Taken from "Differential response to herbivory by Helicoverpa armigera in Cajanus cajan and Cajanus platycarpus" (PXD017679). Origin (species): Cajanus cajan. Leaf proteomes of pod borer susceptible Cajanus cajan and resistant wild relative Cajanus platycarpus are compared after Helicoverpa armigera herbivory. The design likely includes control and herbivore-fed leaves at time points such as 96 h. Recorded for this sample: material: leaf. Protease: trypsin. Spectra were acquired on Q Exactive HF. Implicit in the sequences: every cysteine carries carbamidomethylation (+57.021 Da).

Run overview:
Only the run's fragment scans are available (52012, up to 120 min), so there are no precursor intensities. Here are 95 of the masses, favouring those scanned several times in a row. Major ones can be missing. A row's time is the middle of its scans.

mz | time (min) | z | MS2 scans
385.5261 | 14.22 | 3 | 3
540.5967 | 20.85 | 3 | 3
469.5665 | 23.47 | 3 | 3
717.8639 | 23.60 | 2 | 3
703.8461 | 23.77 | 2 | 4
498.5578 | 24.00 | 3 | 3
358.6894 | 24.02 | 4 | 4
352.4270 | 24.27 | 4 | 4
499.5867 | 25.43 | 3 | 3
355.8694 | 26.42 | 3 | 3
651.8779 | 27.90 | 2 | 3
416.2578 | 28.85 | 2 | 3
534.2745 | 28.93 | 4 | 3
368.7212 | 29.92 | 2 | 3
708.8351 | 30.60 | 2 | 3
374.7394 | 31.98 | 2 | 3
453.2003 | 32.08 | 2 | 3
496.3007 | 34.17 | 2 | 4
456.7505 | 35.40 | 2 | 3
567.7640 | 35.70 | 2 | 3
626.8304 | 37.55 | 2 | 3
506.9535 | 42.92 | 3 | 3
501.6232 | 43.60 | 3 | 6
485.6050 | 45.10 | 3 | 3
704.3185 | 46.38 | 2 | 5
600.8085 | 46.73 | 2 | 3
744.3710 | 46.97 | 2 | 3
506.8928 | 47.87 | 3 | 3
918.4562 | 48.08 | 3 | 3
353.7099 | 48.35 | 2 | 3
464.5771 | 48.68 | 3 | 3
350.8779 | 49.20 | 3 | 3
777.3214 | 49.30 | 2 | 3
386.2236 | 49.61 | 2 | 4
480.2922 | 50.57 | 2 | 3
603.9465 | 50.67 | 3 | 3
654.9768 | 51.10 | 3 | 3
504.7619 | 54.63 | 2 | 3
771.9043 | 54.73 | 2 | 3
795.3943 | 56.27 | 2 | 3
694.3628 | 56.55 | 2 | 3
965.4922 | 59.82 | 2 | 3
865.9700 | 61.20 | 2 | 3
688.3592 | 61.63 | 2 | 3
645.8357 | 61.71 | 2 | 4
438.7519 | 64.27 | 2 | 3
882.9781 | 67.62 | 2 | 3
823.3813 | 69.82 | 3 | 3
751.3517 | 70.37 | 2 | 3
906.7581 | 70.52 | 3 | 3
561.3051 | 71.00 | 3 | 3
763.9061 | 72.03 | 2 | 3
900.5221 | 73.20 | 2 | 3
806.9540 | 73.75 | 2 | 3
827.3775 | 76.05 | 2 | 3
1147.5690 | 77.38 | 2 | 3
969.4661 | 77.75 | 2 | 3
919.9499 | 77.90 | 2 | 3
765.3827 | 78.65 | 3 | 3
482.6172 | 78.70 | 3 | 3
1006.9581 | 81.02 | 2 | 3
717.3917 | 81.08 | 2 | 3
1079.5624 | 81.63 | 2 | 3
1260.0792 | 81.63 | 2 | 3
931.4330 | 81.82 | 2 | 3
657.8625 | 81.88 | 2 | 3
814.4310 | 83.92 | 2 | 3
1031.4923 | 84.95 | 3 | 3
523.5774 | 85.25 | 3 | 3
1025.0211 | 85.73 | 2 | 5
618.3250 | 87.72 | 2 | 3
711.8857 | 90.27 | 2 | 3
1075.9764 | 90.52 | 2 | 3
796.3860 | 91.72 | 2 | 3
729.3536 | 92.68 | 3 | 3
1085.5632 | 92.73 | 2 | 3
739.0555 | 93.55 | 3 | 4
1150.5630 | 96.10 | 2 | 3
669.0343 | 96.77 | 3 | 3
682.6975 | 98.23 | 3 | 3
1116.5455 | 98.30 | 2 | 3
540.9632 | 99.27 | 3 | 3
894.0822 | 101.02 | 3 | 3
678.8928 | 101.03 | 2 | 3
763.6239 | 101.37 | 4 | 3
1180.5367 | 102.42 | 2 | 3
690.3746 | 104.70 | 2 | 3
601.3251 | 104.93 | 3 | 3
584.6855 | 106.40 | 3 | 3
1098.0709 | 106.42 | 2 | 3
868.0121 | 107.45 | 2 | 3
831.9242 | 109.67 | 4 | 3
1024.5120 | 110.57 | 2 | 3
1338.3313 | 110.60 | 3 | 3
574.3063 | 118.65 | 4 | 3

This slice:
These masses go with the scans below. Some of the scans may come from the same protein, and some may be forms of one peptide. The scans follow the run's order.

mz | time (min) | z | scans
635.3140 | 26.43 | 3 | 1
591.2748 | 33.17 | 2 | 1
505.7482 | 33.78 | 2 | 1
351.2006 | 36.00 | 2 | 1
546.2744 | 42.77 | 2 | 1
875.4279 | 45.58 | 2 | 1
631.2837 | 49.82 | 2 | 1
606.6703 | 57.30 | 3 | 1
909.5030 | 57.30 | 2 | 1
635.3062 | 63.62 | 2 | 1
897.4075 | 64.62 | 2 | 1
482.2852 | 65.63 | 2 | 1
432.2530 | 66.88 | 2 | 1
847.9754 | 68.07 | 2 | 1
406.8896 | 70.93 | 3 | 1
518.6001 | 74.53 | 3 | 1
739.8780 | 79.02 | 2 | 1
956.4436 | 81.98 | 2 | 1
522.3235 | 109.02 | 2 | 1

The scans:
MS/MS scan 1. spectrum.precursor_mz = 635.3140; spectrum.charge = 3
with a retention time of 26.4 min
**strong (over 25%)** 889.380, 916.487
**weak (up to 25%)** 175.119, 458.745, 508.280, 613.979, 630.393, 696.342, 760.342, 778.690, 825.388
Candidate: RQM[+15.9949]QAEEVGGGDKEVVR
Certainty: 0.90
Source protein: Magnesium-protoporphyrin O-methyltransferase (KK1_029304, A0A151S2H3)
Peak assignments: y9 (916.487) | b7 (889.380) | y5 (630.393) | y1 (175.119) | b6 (760.342) | precursor-CH4SO³⁺ (613.979) | b7-CH4SO (825.388) | y10²⁺ (508.280) | y9²⁺ (458.745) | b6-CH4SO (696.342)

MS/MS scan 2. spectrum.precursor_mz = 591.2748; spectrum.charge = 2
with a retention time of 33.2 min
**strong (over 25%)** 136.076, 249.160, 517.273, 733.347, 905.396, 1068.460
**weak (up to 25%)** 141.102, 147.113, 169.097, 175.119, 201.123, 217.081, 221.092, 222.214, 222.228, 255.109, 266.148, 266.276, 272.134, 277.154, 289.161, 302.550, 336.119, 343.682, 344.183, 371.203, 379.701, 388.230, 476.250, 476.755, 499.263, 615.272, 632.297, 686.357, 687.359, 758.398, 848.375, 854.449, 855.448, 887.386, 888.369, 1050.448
Candidate: IYGDTDEVNR
Certainty: 0.99
Source protein: Magnesium-protoporphyrin O-methyltransferase (KK1_029304, A0A151S2H3)
Peak assignments: y8 (905.396) | Imm-Y (136.076) | y6 (733.347) | a2 (249.160) | y9 (1068.460) | y4 (517.273) | y1 (175.119) | y7 (848.375) | y5 (632.297) | y3 (388.230) | y8-H2O (887.386) | y8-NH3 (888.369) | internal YG (221.092) | b2 (277.154) | internal YGD (336.119) | y2 (289.161) | y4-H2O (499.263) | y2-NH3 (272.134) | y9-H2O (1050.448) | y3-NH3 (371.203) | internal DT (217.081) | y5-NH3 (615.272)

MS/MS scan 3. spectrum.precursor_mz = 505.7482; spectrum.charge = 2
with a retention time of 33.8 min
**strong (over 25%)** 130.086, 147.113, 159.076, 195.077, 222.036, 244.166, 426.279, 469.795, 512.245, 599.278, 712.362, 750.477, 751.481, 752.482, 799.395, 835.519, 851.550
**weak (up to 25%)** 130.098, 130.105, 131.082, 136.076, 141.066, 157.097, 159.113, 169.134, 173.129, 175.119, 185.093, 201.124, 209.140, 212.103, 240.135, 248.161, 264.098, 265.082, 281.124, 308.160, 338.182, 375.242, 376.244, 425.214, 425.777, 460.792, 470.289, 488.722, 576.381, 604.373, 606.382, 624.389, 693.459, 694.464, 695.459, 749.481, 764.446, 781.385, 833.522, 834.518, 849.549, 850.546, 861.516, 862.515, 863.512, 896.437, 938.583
Candidate: NPSLSSSYR
Certainty: 0.99
Source protein: Anthranilate phosphoribosyltransferase (KK1_003568, A0A151SRD3)
Peak assignments: y5 (599.278) | y6 (712.362) | y7 (799.395) | y4 (512.245) | b2-NH3 (195.077) | y1 (175.119) | y3 (425.214) | Imm-Y (136.076) | y7-H2O (781.385) | b2 (212.103) | y2 (338.182) | b3-H2O (281.124)

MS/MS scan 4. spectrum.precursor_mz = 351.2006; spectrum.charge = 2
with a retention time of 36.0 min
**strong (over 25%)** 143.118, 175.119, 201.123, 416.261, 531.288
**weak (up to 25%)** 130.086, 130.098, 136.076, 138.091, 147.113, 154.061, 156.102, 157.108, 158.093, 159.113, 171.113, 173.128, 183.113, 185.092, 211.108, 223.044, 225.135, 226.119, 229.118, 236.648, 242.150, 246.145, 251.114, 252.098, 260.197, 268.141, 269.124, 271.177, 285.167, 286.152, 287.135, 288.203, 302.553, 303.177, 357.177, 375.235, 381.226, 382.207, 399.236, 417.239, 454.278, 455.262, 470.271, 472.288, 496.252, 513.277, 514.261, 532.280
Candidate: VADAGLR
Certainty: 0.70
Source protein: non-specific serine/threonine protein kinase (KK1_040647, A0A151R6K8), if the peptide is right
Peak assignments: y5 (531.288) | a2 (143.118) | y4 (416.261) | y1 (175.119) | b2 (171.113) | y5-NH3 (514.261) | y1-NH3 (158.093) | y5-H2O (513.277) | y4-NH3 (399.236) | y2 (288.203) | internal AGL (242.150) | b4 (357.177) | y2-NH3 (271.177) | y1-H2O (157.108)

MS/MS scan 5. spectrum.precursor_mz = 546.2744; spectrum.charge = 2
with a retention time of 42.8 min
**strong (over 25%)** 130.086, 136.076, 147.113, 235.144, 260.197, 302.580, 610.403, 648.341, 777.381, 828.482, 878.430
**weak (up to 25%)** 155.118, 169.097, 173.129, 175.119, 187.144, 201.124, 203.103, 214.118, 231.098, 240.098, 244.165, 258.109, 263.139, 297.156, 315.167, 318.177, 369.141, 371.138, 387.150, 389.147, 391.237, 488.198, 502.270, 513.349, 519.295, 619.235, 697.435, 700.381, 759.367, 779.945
Candidate: GGVTEEQMLK
Certainty: 0.99
Source protein: Anthranilate phosphoribosyltransferase (KK1_003568, A0A151SRD3)
Peak assignments: y7 (878.430) | y5 (648.341) | y6 (777.381) | y2 (260.197) | y1 (147.113) | y1-NH3 (130.086) | y3 (391.237) | y4 (519.295) | internal EEQ-H2O (369.141) | internal TEEQ (488.198) | y4-NH3 (502.270) | internal VT (201.124) | internal TE (231.098) | internal EQ (258.109) | internal EEQ (387.150) | internal EQ-H2O (240.098) | b3 (214.118) | internal TE-CO (203.103) | b4 (315.167) | internal EQM-H2O (371.138) | b4-H2O (297.156) | y6-H2O (759.367) | internal VT-CO (173.129) | internal EQM (389.147)

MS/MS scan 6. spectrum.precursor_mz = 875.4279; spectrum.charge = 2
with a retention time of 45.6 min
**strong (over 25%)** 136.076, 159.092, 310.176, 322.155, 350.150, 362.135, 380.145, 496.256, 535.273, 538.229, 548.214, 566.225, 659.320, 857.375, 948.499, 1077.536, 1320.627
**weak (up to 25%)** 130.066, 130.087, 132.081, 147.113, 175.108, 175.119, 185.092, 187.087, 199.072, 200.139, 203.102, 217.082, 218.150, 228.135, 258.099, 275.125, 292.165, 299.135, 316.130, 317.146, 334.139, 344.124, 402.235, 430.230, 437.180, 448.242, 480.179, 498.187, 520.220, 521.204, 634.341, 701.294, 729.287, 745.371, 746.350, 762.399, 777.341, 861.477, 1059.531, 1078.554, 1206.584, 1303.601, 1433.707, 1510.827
Candidate: TTNLNEESVQVSTEAK
Certainty: 0.99
Source protein: peptidylprolyl isomerase (KK1_023803, A0A151TK87)
Peak assignments: y5 (535.273) | y12 (1320.627) | y9 (948.499) | y10 (1077.536) | y1 (147.113) | y7 (762.399) | y6 (634.341) | b3 (317.146) | y1-NH3 (130.087) | y11 (1206.584) | y7-NH3 (745.371) | y2-H2O (200.139) | y2 (218.150) | b2-H2O (185.092) | b4 (430.230) | b3-H2O (299.135) | y12-NH3 (1303.601) | y4 (448.242) | y13 (1433.707) | b2 (203.102) | y10-H2O (1059.531) | a4 (402.235) | a2 (175.108)

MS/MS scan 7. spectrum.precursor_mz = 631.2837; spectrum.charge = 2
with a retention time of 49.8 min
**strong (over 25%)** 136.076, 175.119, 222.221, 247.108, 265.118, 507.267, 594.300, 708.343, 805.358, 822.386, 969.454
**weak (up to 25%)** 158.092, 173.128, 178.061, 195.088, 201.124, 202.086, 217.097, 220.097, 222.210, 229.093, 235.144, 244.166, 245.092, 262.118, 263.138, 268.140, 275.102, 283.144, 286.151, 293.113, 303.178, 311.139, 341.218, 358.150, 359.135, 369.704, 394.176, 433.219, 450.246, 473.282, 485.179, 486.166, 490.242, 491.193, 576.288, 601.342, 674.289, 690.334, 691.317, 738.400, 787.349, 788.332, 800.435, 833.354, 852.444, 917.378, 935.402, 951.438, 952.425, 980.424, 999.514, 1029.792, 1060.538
Candidate: EYFNNSGFQR
Certainty: 0.99
Source protein: Magnesium-protoporphyrin O-methyltransferase (KK1_029304, A0A151S2H3)
Peak assignments: y7 (822.386) | y8 (969.454) | a2 (265.118) | y6 (708.343) | Imm-Y (136.076) | y5 (594.300) | y4 (507.267) | y7-NH3 (805.358) | y1 (175.119) | b2 (293.113) | y6-NH3 (691.317) | y8-NH3 (952.425) | internal FN (262.118) | y2 (303.178) | y2-NH3 (286.151) | b2-H2O (275.102) | internal YF-CO (283.144) | y3 (450.246) | y1-NH3 (158.092) | internal NN (229.093) | y4-NH3 (490.242) | y5-H2O (576.288) | y3-NH3 (433.219) | y8-H2O (951.438) | y6-H2O (690.334) | internal YF (311.139)

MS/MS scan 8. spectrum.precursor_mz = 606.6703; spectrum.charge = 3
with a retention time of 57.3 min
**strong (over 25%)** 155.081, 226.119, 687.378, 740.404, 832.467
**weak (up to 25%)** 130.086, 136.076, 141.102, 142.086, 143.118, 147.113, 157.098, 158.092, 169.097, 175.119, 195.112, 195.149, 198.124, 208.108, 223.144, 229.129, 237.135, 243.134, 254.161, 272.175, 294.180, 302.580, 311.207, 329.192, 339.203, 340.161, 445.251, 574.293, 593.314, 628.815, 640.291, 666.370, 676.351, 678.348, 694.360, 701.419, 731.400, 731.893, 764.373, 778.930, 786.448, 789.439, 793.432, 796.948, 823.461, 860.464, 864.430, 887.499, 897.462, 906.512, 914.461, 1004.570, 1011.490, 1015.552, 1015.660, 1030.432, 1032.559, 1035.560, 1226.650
Candidate: GPALPRPNQTVLEAQAR
Certainty: 0.99
Source protein: Anthranilate phosphoribosyltransferase (KK1_003568, A0A151SRD3)
Peak assignments: y13²⁺ (740.404) | b3 (226.119) | y6 (687.378) | b2 (155.081) | y15²⁺ (832.467) | y4 (445.251) | y11 (1226.650) | a4 (311.207) | y14²⁺ (796.948) | y1 (175.119) | y5 (574.293) | y7 (786.448) | internal PR (254.161) | y13-NH3²⁺ (731.893) | y8 (887.499) | y13-H2O²⁺ (731.400) | b4 (339.203) | a3 (198.124) | internal PA (169.097) | y2-NH3 (229.129) | internal PRPNQT (694.360) | internal PNQ (340.161) | internal PRPNQ (593.314) | internal PA-CO (141.102) | y9 (1015.552) | y15-H2O²⁺ (823.461) | b10 (1032.559) | internal LE (243.134) | b3-H2O (208.108) | y1-NH3 (158.092) | a10 (1004.570)

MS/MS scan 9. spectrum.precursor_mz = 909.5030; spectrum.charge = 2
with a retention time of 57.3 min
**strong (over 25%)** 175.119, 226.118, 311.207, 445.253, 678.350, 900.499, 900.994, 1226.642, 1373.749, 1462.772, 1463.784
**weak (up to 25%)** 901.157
The same neutral mass as scan 8, in a different charge state and at about the same time. Recurring here: that scan's b3, y1, y4 and y11.
Candidate: GPALPRPNQTVLEAQAR
Certainty: 0.90
Source protein: Anthranilate phosphoribosyltransferase (KK1_003568, A0A151SRD3)
Peak assignments: precursor-NH3²⁺ (900.994) | y1 (175.119) | y11 (1226.642) | b13 (1373.749) | b3 (226.118) | y4 (445.253) | precursor-H2O²⁺ (900.499) | y13-NH3 isotope (1463.784) | y13-NH3 (1462.772)

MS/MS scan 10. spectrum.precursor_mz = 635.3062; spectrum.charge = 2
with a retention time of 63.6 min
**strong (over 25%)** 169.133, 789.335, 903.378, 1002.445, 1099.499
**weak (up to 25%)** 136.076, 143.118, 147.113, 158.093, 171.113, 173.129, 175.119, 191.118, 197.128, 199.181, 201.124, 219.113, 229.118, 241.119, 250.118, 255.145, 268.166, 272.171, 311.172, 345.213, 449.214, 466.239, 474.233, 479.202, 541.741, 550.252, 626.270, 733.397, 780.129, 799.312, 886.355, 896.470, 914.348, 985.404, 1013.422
Candidate: GLPVNYCSGFR
Certainty: 0.99
Source protein: Anthranilate phosphoribosyltransferase (KK1_003568, A0A151SRD3)
Peak assignments: y7 (903.378) | internal PV-CO (169.133) | y8 (1002.445) | y9 (1099.499) | y6 (789.335) | y5 (626.270) | internal PV (197.128) | y1 (175.119) | internal PVN (311.172) | a2 (143.118) | Imm-Y (136.076) | y4 (466.239) | y7-NH3 (886.355) | y9²⁺ (550.252) | y4-NH3 (449.214) | internal PVNY (474.233) | y9-NH3²⁺ (541.741) | b2 (171.113) | b3 (268.166) | y1-NH3 (158.093)

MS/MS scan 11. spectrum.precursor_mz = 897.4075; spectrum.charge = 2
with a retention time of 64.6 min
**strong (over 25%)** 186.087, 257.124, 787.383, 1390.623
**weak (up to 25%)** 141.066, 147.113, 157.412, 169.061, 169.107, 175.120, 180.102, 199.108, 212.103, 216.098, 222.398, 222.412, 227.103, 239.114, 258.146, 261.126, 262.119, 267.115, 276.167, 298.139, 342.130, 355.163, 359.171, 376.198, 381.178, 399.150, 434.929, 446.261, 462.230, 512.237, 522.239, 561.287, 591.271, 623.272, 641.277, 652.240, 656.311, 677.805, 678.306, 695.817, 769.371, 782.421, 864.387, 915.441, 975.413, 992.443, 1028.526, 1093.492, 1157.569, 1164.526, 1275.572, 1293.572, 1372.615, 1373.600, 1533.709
Candidate: ANAFPEATQWSEGETR
Certainty: 0.99
Source protein: Anthranilate phosphoribosyltransferase (KK1_003568, A0A151SRD3)
Peak assignments: y12 (1390.623) | b3 (257.124) | b2 (186.087) | y10 (1164.526) | y9 (1093.492) | y7 (864.387) | y6 (678.306) | y4 (462.230) | internal PEA (298.139) | y8 (992.443) | y11 (1293.572) | b2-NH3 (169.061) | internal PE (227.103) | y2 (276.167) | y12-H2O (1372.615) | y12²⁺ (695.817) | internal PE-CO (199.108) | y1 (175.120) | y5 (591.271) | y12-NH3 (1373.600) | y8-NH3 (975.413) | b3-H2O (239.114)

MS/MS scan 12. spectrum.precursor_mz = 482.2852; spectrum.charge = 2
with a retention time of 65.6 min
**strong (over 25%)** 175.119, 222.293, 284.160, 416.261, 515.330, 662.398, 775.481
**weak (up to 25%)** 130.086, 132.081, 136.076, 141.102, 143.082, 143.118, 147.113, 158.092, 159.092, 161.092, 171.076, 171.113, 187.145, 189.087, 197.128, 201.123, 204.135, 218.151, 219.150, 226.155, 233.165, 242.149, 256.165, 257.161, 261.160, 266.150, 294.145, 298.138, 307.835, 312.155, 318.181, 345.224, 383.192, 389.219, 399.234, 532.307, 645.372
Candidate: STLFVAAVR
Certainty: 0.99
Source protein: Anthranilate phosphoribosyltransferase (KK1_003568, A0A151SRD3)
Peak assignments: y6 (662.398) | y5 (515.330) | y4 (416.261) | y7 (775.481) | b3-H2O (284.160) | y1 (175.119) | internal LF-CO (233.165) | b2-H2O (171.076) | b2 (189.087) | internal AA (143.082) | internal LF (261.160) | y2-NH3 (257.161) | a2 (161.092) | y1-NH3 (158.092) | internal VAA (242.149) | internal VA-CO (143.118) | internal FVA (318.181) | y3 (345.224) | internal VA (171.113) | internal FVAA (389.219) | y6-NH3 (645.372) | y4-NH3 (399.234)

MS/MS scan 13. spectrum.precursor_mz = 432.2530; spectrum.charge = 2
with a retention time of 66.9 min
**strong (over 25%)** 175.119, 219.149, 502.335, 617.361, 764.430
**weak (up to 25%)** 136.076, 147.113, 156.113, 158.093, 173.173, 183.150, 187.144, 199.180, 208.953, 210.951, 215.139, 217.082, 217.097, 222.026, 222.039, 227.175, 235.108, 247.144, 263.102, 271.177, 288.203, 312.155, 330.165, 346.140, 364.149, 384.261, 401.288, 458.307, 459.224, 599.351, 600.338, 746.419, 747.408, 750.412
Candidate: VFDTILR
Certainty: 0.99
Source protein: Anthranilate phosphoribosyltransferase (KK1_003568, A0A151SRD3)
Peak assignments: y5 (617.361) | y4 (502.335) | y6 (764.430) | a2 (219.149) | y1 (175.119) | y2-NH3 (271.177) | y2 (288.203) | internal DTI-H2O (312.155) | y5-H2O (599.351) | y1-NH3 (158.093) | internal FDT (364.149) | internal FDT-H2O (346.140) | y6-H2O (746.419) | internal TI-CO (187.144) | y5-NH3 (600.338) | internal DTI (330.165) | internal TI (215.139) | internal DT (217.082) | b2 (247.144) | y3 (401.288) | internal IL-CO (199.180) | internal IL (227.175) | y6-NH3 (747.408) | internal FD-CO (235.108) | internal FD (263.102) | y3-NH3 (384.261)

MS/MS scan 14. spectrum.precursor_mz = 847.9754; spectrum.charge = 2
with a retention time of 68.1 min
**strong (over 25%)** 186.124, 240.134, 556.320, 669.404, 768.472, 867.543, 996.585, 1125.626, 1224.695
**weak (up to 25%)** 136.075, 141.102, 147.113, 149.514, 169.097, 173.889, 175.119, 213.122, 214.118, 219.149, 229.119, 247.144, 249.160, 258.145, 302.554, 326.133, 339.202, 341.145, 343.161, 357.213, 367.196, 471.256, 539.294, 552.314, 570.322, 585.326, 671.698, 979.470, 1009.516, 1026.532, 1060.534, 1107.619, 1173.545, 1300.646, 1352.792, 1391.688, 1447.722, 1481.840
Candidate: unknown

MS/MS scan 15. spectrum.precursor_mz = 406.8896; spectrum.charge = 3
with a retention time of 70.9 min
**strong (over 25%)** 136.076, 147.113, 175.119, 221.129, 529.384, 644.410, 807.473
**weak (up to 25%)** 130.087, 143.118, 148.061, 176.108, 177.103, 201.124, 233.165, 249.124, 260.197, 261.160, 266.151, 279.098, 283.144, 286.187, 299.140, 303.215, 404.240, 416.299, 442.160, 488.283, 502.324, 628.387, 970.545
Candidate: TFYYDLLKR
Certainty: 0.99
Source protein: Magnesium-protoporphyrin O-methyltransferase (KK1_029304, A0A151S2H3)
Peak assignments: Imm-Y (136.076) | y5 (644.410) | a2 (221.129) | y6 (807.473) | y1 (175.119) | y4 (529.384) | y3 (416.299) | y2 (303.215) | internal YYD (442.160) | y2-NH3 (286.187) | y7 (970.545) | y6²⁺ (404.240) | b2 (249.124) | internal YD (279.098)

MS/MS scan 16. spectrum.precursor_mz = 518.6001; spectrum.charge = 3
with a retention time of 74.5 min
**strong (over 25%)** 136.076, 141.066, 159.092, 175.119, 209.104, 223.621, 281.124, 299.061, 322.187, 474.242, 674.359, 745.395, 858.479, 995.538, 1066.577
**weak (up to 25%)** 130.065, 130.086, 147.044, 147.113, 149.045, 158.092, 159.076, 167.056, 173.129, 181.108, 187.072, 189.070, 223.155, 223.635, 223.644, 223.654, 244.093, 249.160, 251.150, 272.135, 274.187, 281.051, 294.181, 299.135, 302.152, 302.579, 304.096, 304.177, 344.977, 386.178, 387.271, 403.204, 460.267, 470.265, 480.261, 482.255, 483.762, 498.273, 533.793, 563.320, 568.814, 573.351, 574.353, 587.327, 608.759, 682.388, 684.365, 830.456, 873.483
Candidate: ADGMIAHLASLANNR
Certainty: 0.99
Source protein: Magnesium-protoporphyrin O-methyltransferase (KK1_029304, A0A151S2H3)
Peak assignments: y7 (745.395) | y8 (858.479) | y6 (674.359) | y9 (995.538) | y4 (474.242) | internal IAH (322.187) | y1 (175.119) | internal AH (209.104) | y10 (1066.577) | b2 (187.072) | y9²⁺ (498.273) | internal HL (251.150) | a2 (159.076) | b3 (244.093) | y5 (587.327) | internal HL-CO (223.155) | y10²⁺ (533.793) | y1-NH3 (158.092) | internal DGM (304.096) | y3 (403.204) | y13²⁺ (684.365) | y3-NH3 (386.178) | internal GMI (302.152) | internal AH-CO (181.108) | y2-NH3 (272.135) | internal GM (189.070)

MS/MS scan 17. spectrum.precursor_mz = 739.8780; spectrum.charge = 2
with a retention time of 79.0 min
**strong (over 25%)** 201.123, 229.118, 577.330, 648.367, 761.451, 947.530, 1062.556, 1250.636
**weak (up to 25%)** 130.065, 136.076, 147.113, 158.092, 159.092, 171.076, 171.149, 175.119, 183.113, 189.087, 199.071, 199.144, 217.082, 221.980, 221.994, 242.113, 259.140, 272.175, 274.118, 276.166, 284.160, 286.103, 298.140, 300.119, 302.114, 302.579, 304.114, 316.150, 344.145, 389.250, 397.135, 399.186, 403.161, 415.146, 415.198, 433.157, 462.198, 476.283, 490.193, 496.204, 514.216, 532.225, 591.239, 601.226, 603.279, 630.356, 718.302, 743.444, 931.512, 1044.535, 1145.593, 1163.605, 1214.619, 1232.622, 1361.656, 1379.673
Candidate: VESTDWIATSLTR
Certainty: 0.99
Source protein: peptidylprolyl isomerase (KK1_023803, A0A151TK87)
Peak assignments: y6 (648.367) | y7 (761.451) | y11 (1250.636) | y8 (947.530) | a2 (201.123) | b2 (229.118) | y9 (1062.556) | y5 (577.330) | y10 (1163.605) | Imm-W (159.092) | y4 (476.283) | y1 (175.119) | internal STD-H2O (286.103) | y12 (1379.673) | internal STD (304.114) | internal STDW (490.193) | internal ST-H2O (171.076) | b3 (316.150) | internal DW (302.114) | internal ES (217.082) | b3-H2O (298.140) | b5 (532.225) | y11-H2O (1232.622) | internal TDW (403.161) | y2 (276.166) | y3 (389.250) | y6-H2O (630.356) | internal ES-H2O (199.071) | y2-NH3 (259.140) | y1-NH3 (158.092) | b5-H2O (514.216) | internal ST (189.087) | y7-H2O (743.444) | internal DW-CO (274.118) | b6 (718.302) | y10-H2O (1145.593) | internal ESTD (433.157) | internal DWI (415.198) | b4-H2O (399.186)

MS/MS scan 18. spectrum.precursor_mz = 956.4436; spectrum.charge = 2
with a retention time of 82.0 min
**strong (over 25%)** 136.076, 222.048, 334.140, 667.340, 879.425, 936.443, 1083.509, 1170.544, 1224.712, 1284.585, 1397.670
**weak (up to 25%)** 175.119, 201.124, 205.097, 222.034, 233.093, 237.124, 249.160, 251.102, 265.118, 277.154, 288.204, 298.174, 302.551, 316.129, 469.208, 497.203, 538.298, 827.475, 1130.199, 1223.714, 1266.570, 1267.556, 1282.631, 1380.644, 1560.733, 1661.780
Candidate: YSTYLNSFGPDESYLR
Certainty: 0.99
Source protein: Succinate dehydrogenase subunit 5, mitochondrial (KK1_027283, A0A151S807)
Peak assignments: y8 (936.443) | y11 (1284.585) | y9 (1083.509) | y10 (1170.544) | b3-H2O (334.140) | Imm-Y (136.076) | y5 (667.340) | y12 (1397.670) | y7 (879.425) | y1 (175.119) | y11-NH3 (1267.556) | internal TY-CO (237.124) | y4 (538.298) | b2-H2O (233.093) | y11-H2O (1266.570) | y13 (1560.733) | internal YL (277.154) | b4-H2O (497.203) | y12-NH3 (1380.644) | internal YL-CO (249.160) | y14 (1661.780) | internal TY (265.118) | b2 (251.102) | internal FG (205.097) | y2 (288.204)

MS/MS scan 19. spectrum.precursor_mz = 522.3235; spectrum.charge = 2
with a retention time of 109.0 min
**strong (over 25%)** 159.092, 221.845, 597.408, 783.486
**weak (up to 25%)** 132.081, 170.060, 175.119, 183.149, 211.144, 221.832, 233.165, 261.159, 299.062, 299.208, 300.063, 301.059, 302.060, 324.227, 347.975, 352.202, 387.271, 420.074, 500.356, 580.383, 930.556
Candidate: IFWPLLVR
Certainty: 0.99
Source protein: Anthranilate phosphoribosyltransferase (KK1_003568, A0A151SRD3)
Peak assignments: y5 (597.408) | Imm-W (159.092) | y6 (783.486) | a2 (233.165) | y3 (387.271) | internal PL-CO (183.149) | y1 (175.119) | internal PL (211.144) | internal PLL (324.227) | y5²⁺ (299.208) | y7 (930.556) | y4 (500.356) | y5-NH3 (580.383) | b2 (261.159)

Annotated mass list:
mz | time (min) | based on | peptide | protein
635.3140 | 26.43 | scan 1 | RQM[+15.9949]QAEEVGGGDKEVVR | Magnesium-protoporphyrin O-methyltransferase (A0A151S2H3)
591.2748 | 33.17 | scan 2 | IYGDTDEVNR | Magnesium-protoporphyrin O-methyltransferase (A0A151S2H3)
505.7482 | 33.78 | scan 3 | NPSLSSSYR | Anthranilate phosphoribosyltransferase (A0A151SRD3)
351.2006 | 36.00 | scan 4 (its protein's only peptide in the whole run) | VADAGLR (uncertain) | non-specific serine/threonine protein kinase (A0A151R6K8), if the peptide is right (rests on one peptide)
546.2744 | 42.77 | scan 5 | GGVTEEQMLK | Anthranilate phosphoribosyltransferase (A0A151SRD3)
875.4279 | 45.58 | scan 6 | TTNLNEESVQVSTEAK | peptidylprolyl isomerase (A0A151TK87)
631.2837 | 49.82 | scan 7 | EYFNNSGFQR | Magnesium-protoporphyrin O-methyltransferase (A0A151S2H3)
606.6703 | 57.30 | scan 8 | GPALPRPNQTVLEAQAR | Anthranilate phosphoribosyltransferase (A0A151SRD3)
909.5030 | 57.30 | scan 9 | GPALPRPNQTVLEAQAR | Anthranilate phosphoribosyltransferase (A0A151SRD3)
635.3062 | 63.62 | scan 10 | GLPVNYCSGFR | Anthranilate phosphoribosyltransferase (A0A151SRD3)
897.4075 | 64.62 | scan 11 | ANAFPEATQWSEGETR | Anthranilate phosphoribosyltransferase (A0A151SRD3)
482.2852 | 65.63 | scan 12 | STLFVAAVR | Anthranilate phosphoribosyltransferase (A0A151SRD3)
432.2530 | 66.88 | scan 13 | VFDTILR | Anthranilate phosphoribosyltransferase (A0A151SRD3)
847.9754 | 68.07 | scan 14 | unassigned | -
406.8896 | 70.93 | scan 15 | TFYYDLLKR | Magnesium-protoporphyrin O-methyltransferase (A0A151S2H3)
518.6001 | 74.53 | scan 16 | ADGMIAHLASLANNR | Magnesium-protoporphyrin O-methyltransferase (A0A151S2H3)
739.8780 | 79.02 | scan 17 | VESTDWIATSLTR | peptidylprolyl isomerase (A0A151TK87)
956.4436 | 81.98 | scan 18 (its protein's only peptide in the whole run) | YSTYLNSFGPDESYLR | Succinate dehydrogenase subunit 5, mitochondrial (A0A151S807) (rests on one peptide)
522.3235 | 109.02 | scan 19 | IFWPLLVR | Anthranilate phosphoribosyltransferase (A0A151SRD3)

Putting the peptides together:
- Scans 1, 2, 7, 15 and 16: 5 peptides of Magnesium-protoporphyrin O-methyltransferase (KK1_029304, A0A151S2H3). These scans cover residues 84-110, 114-123, 208-222 and 231-239 of its 293 residues.
- Scans 3, 5, 8, 9, 10, 11, 12, 13 and 19: 8 peptides of Anthranilate phosphoribosyltransferase (KK1_003568, A0A151SRD3). These scans cover residues 71-96, 115-121, 149-164, 168-175, 310-318, 337-346 and 465-475 of its 588 residues.
- Scans 6 and 17: 2 peptides of peptidylprolyl isomerase (KK1_023803, A0A151TK87). These scans cover residues 51-66 and 80-92 of its 261 residues.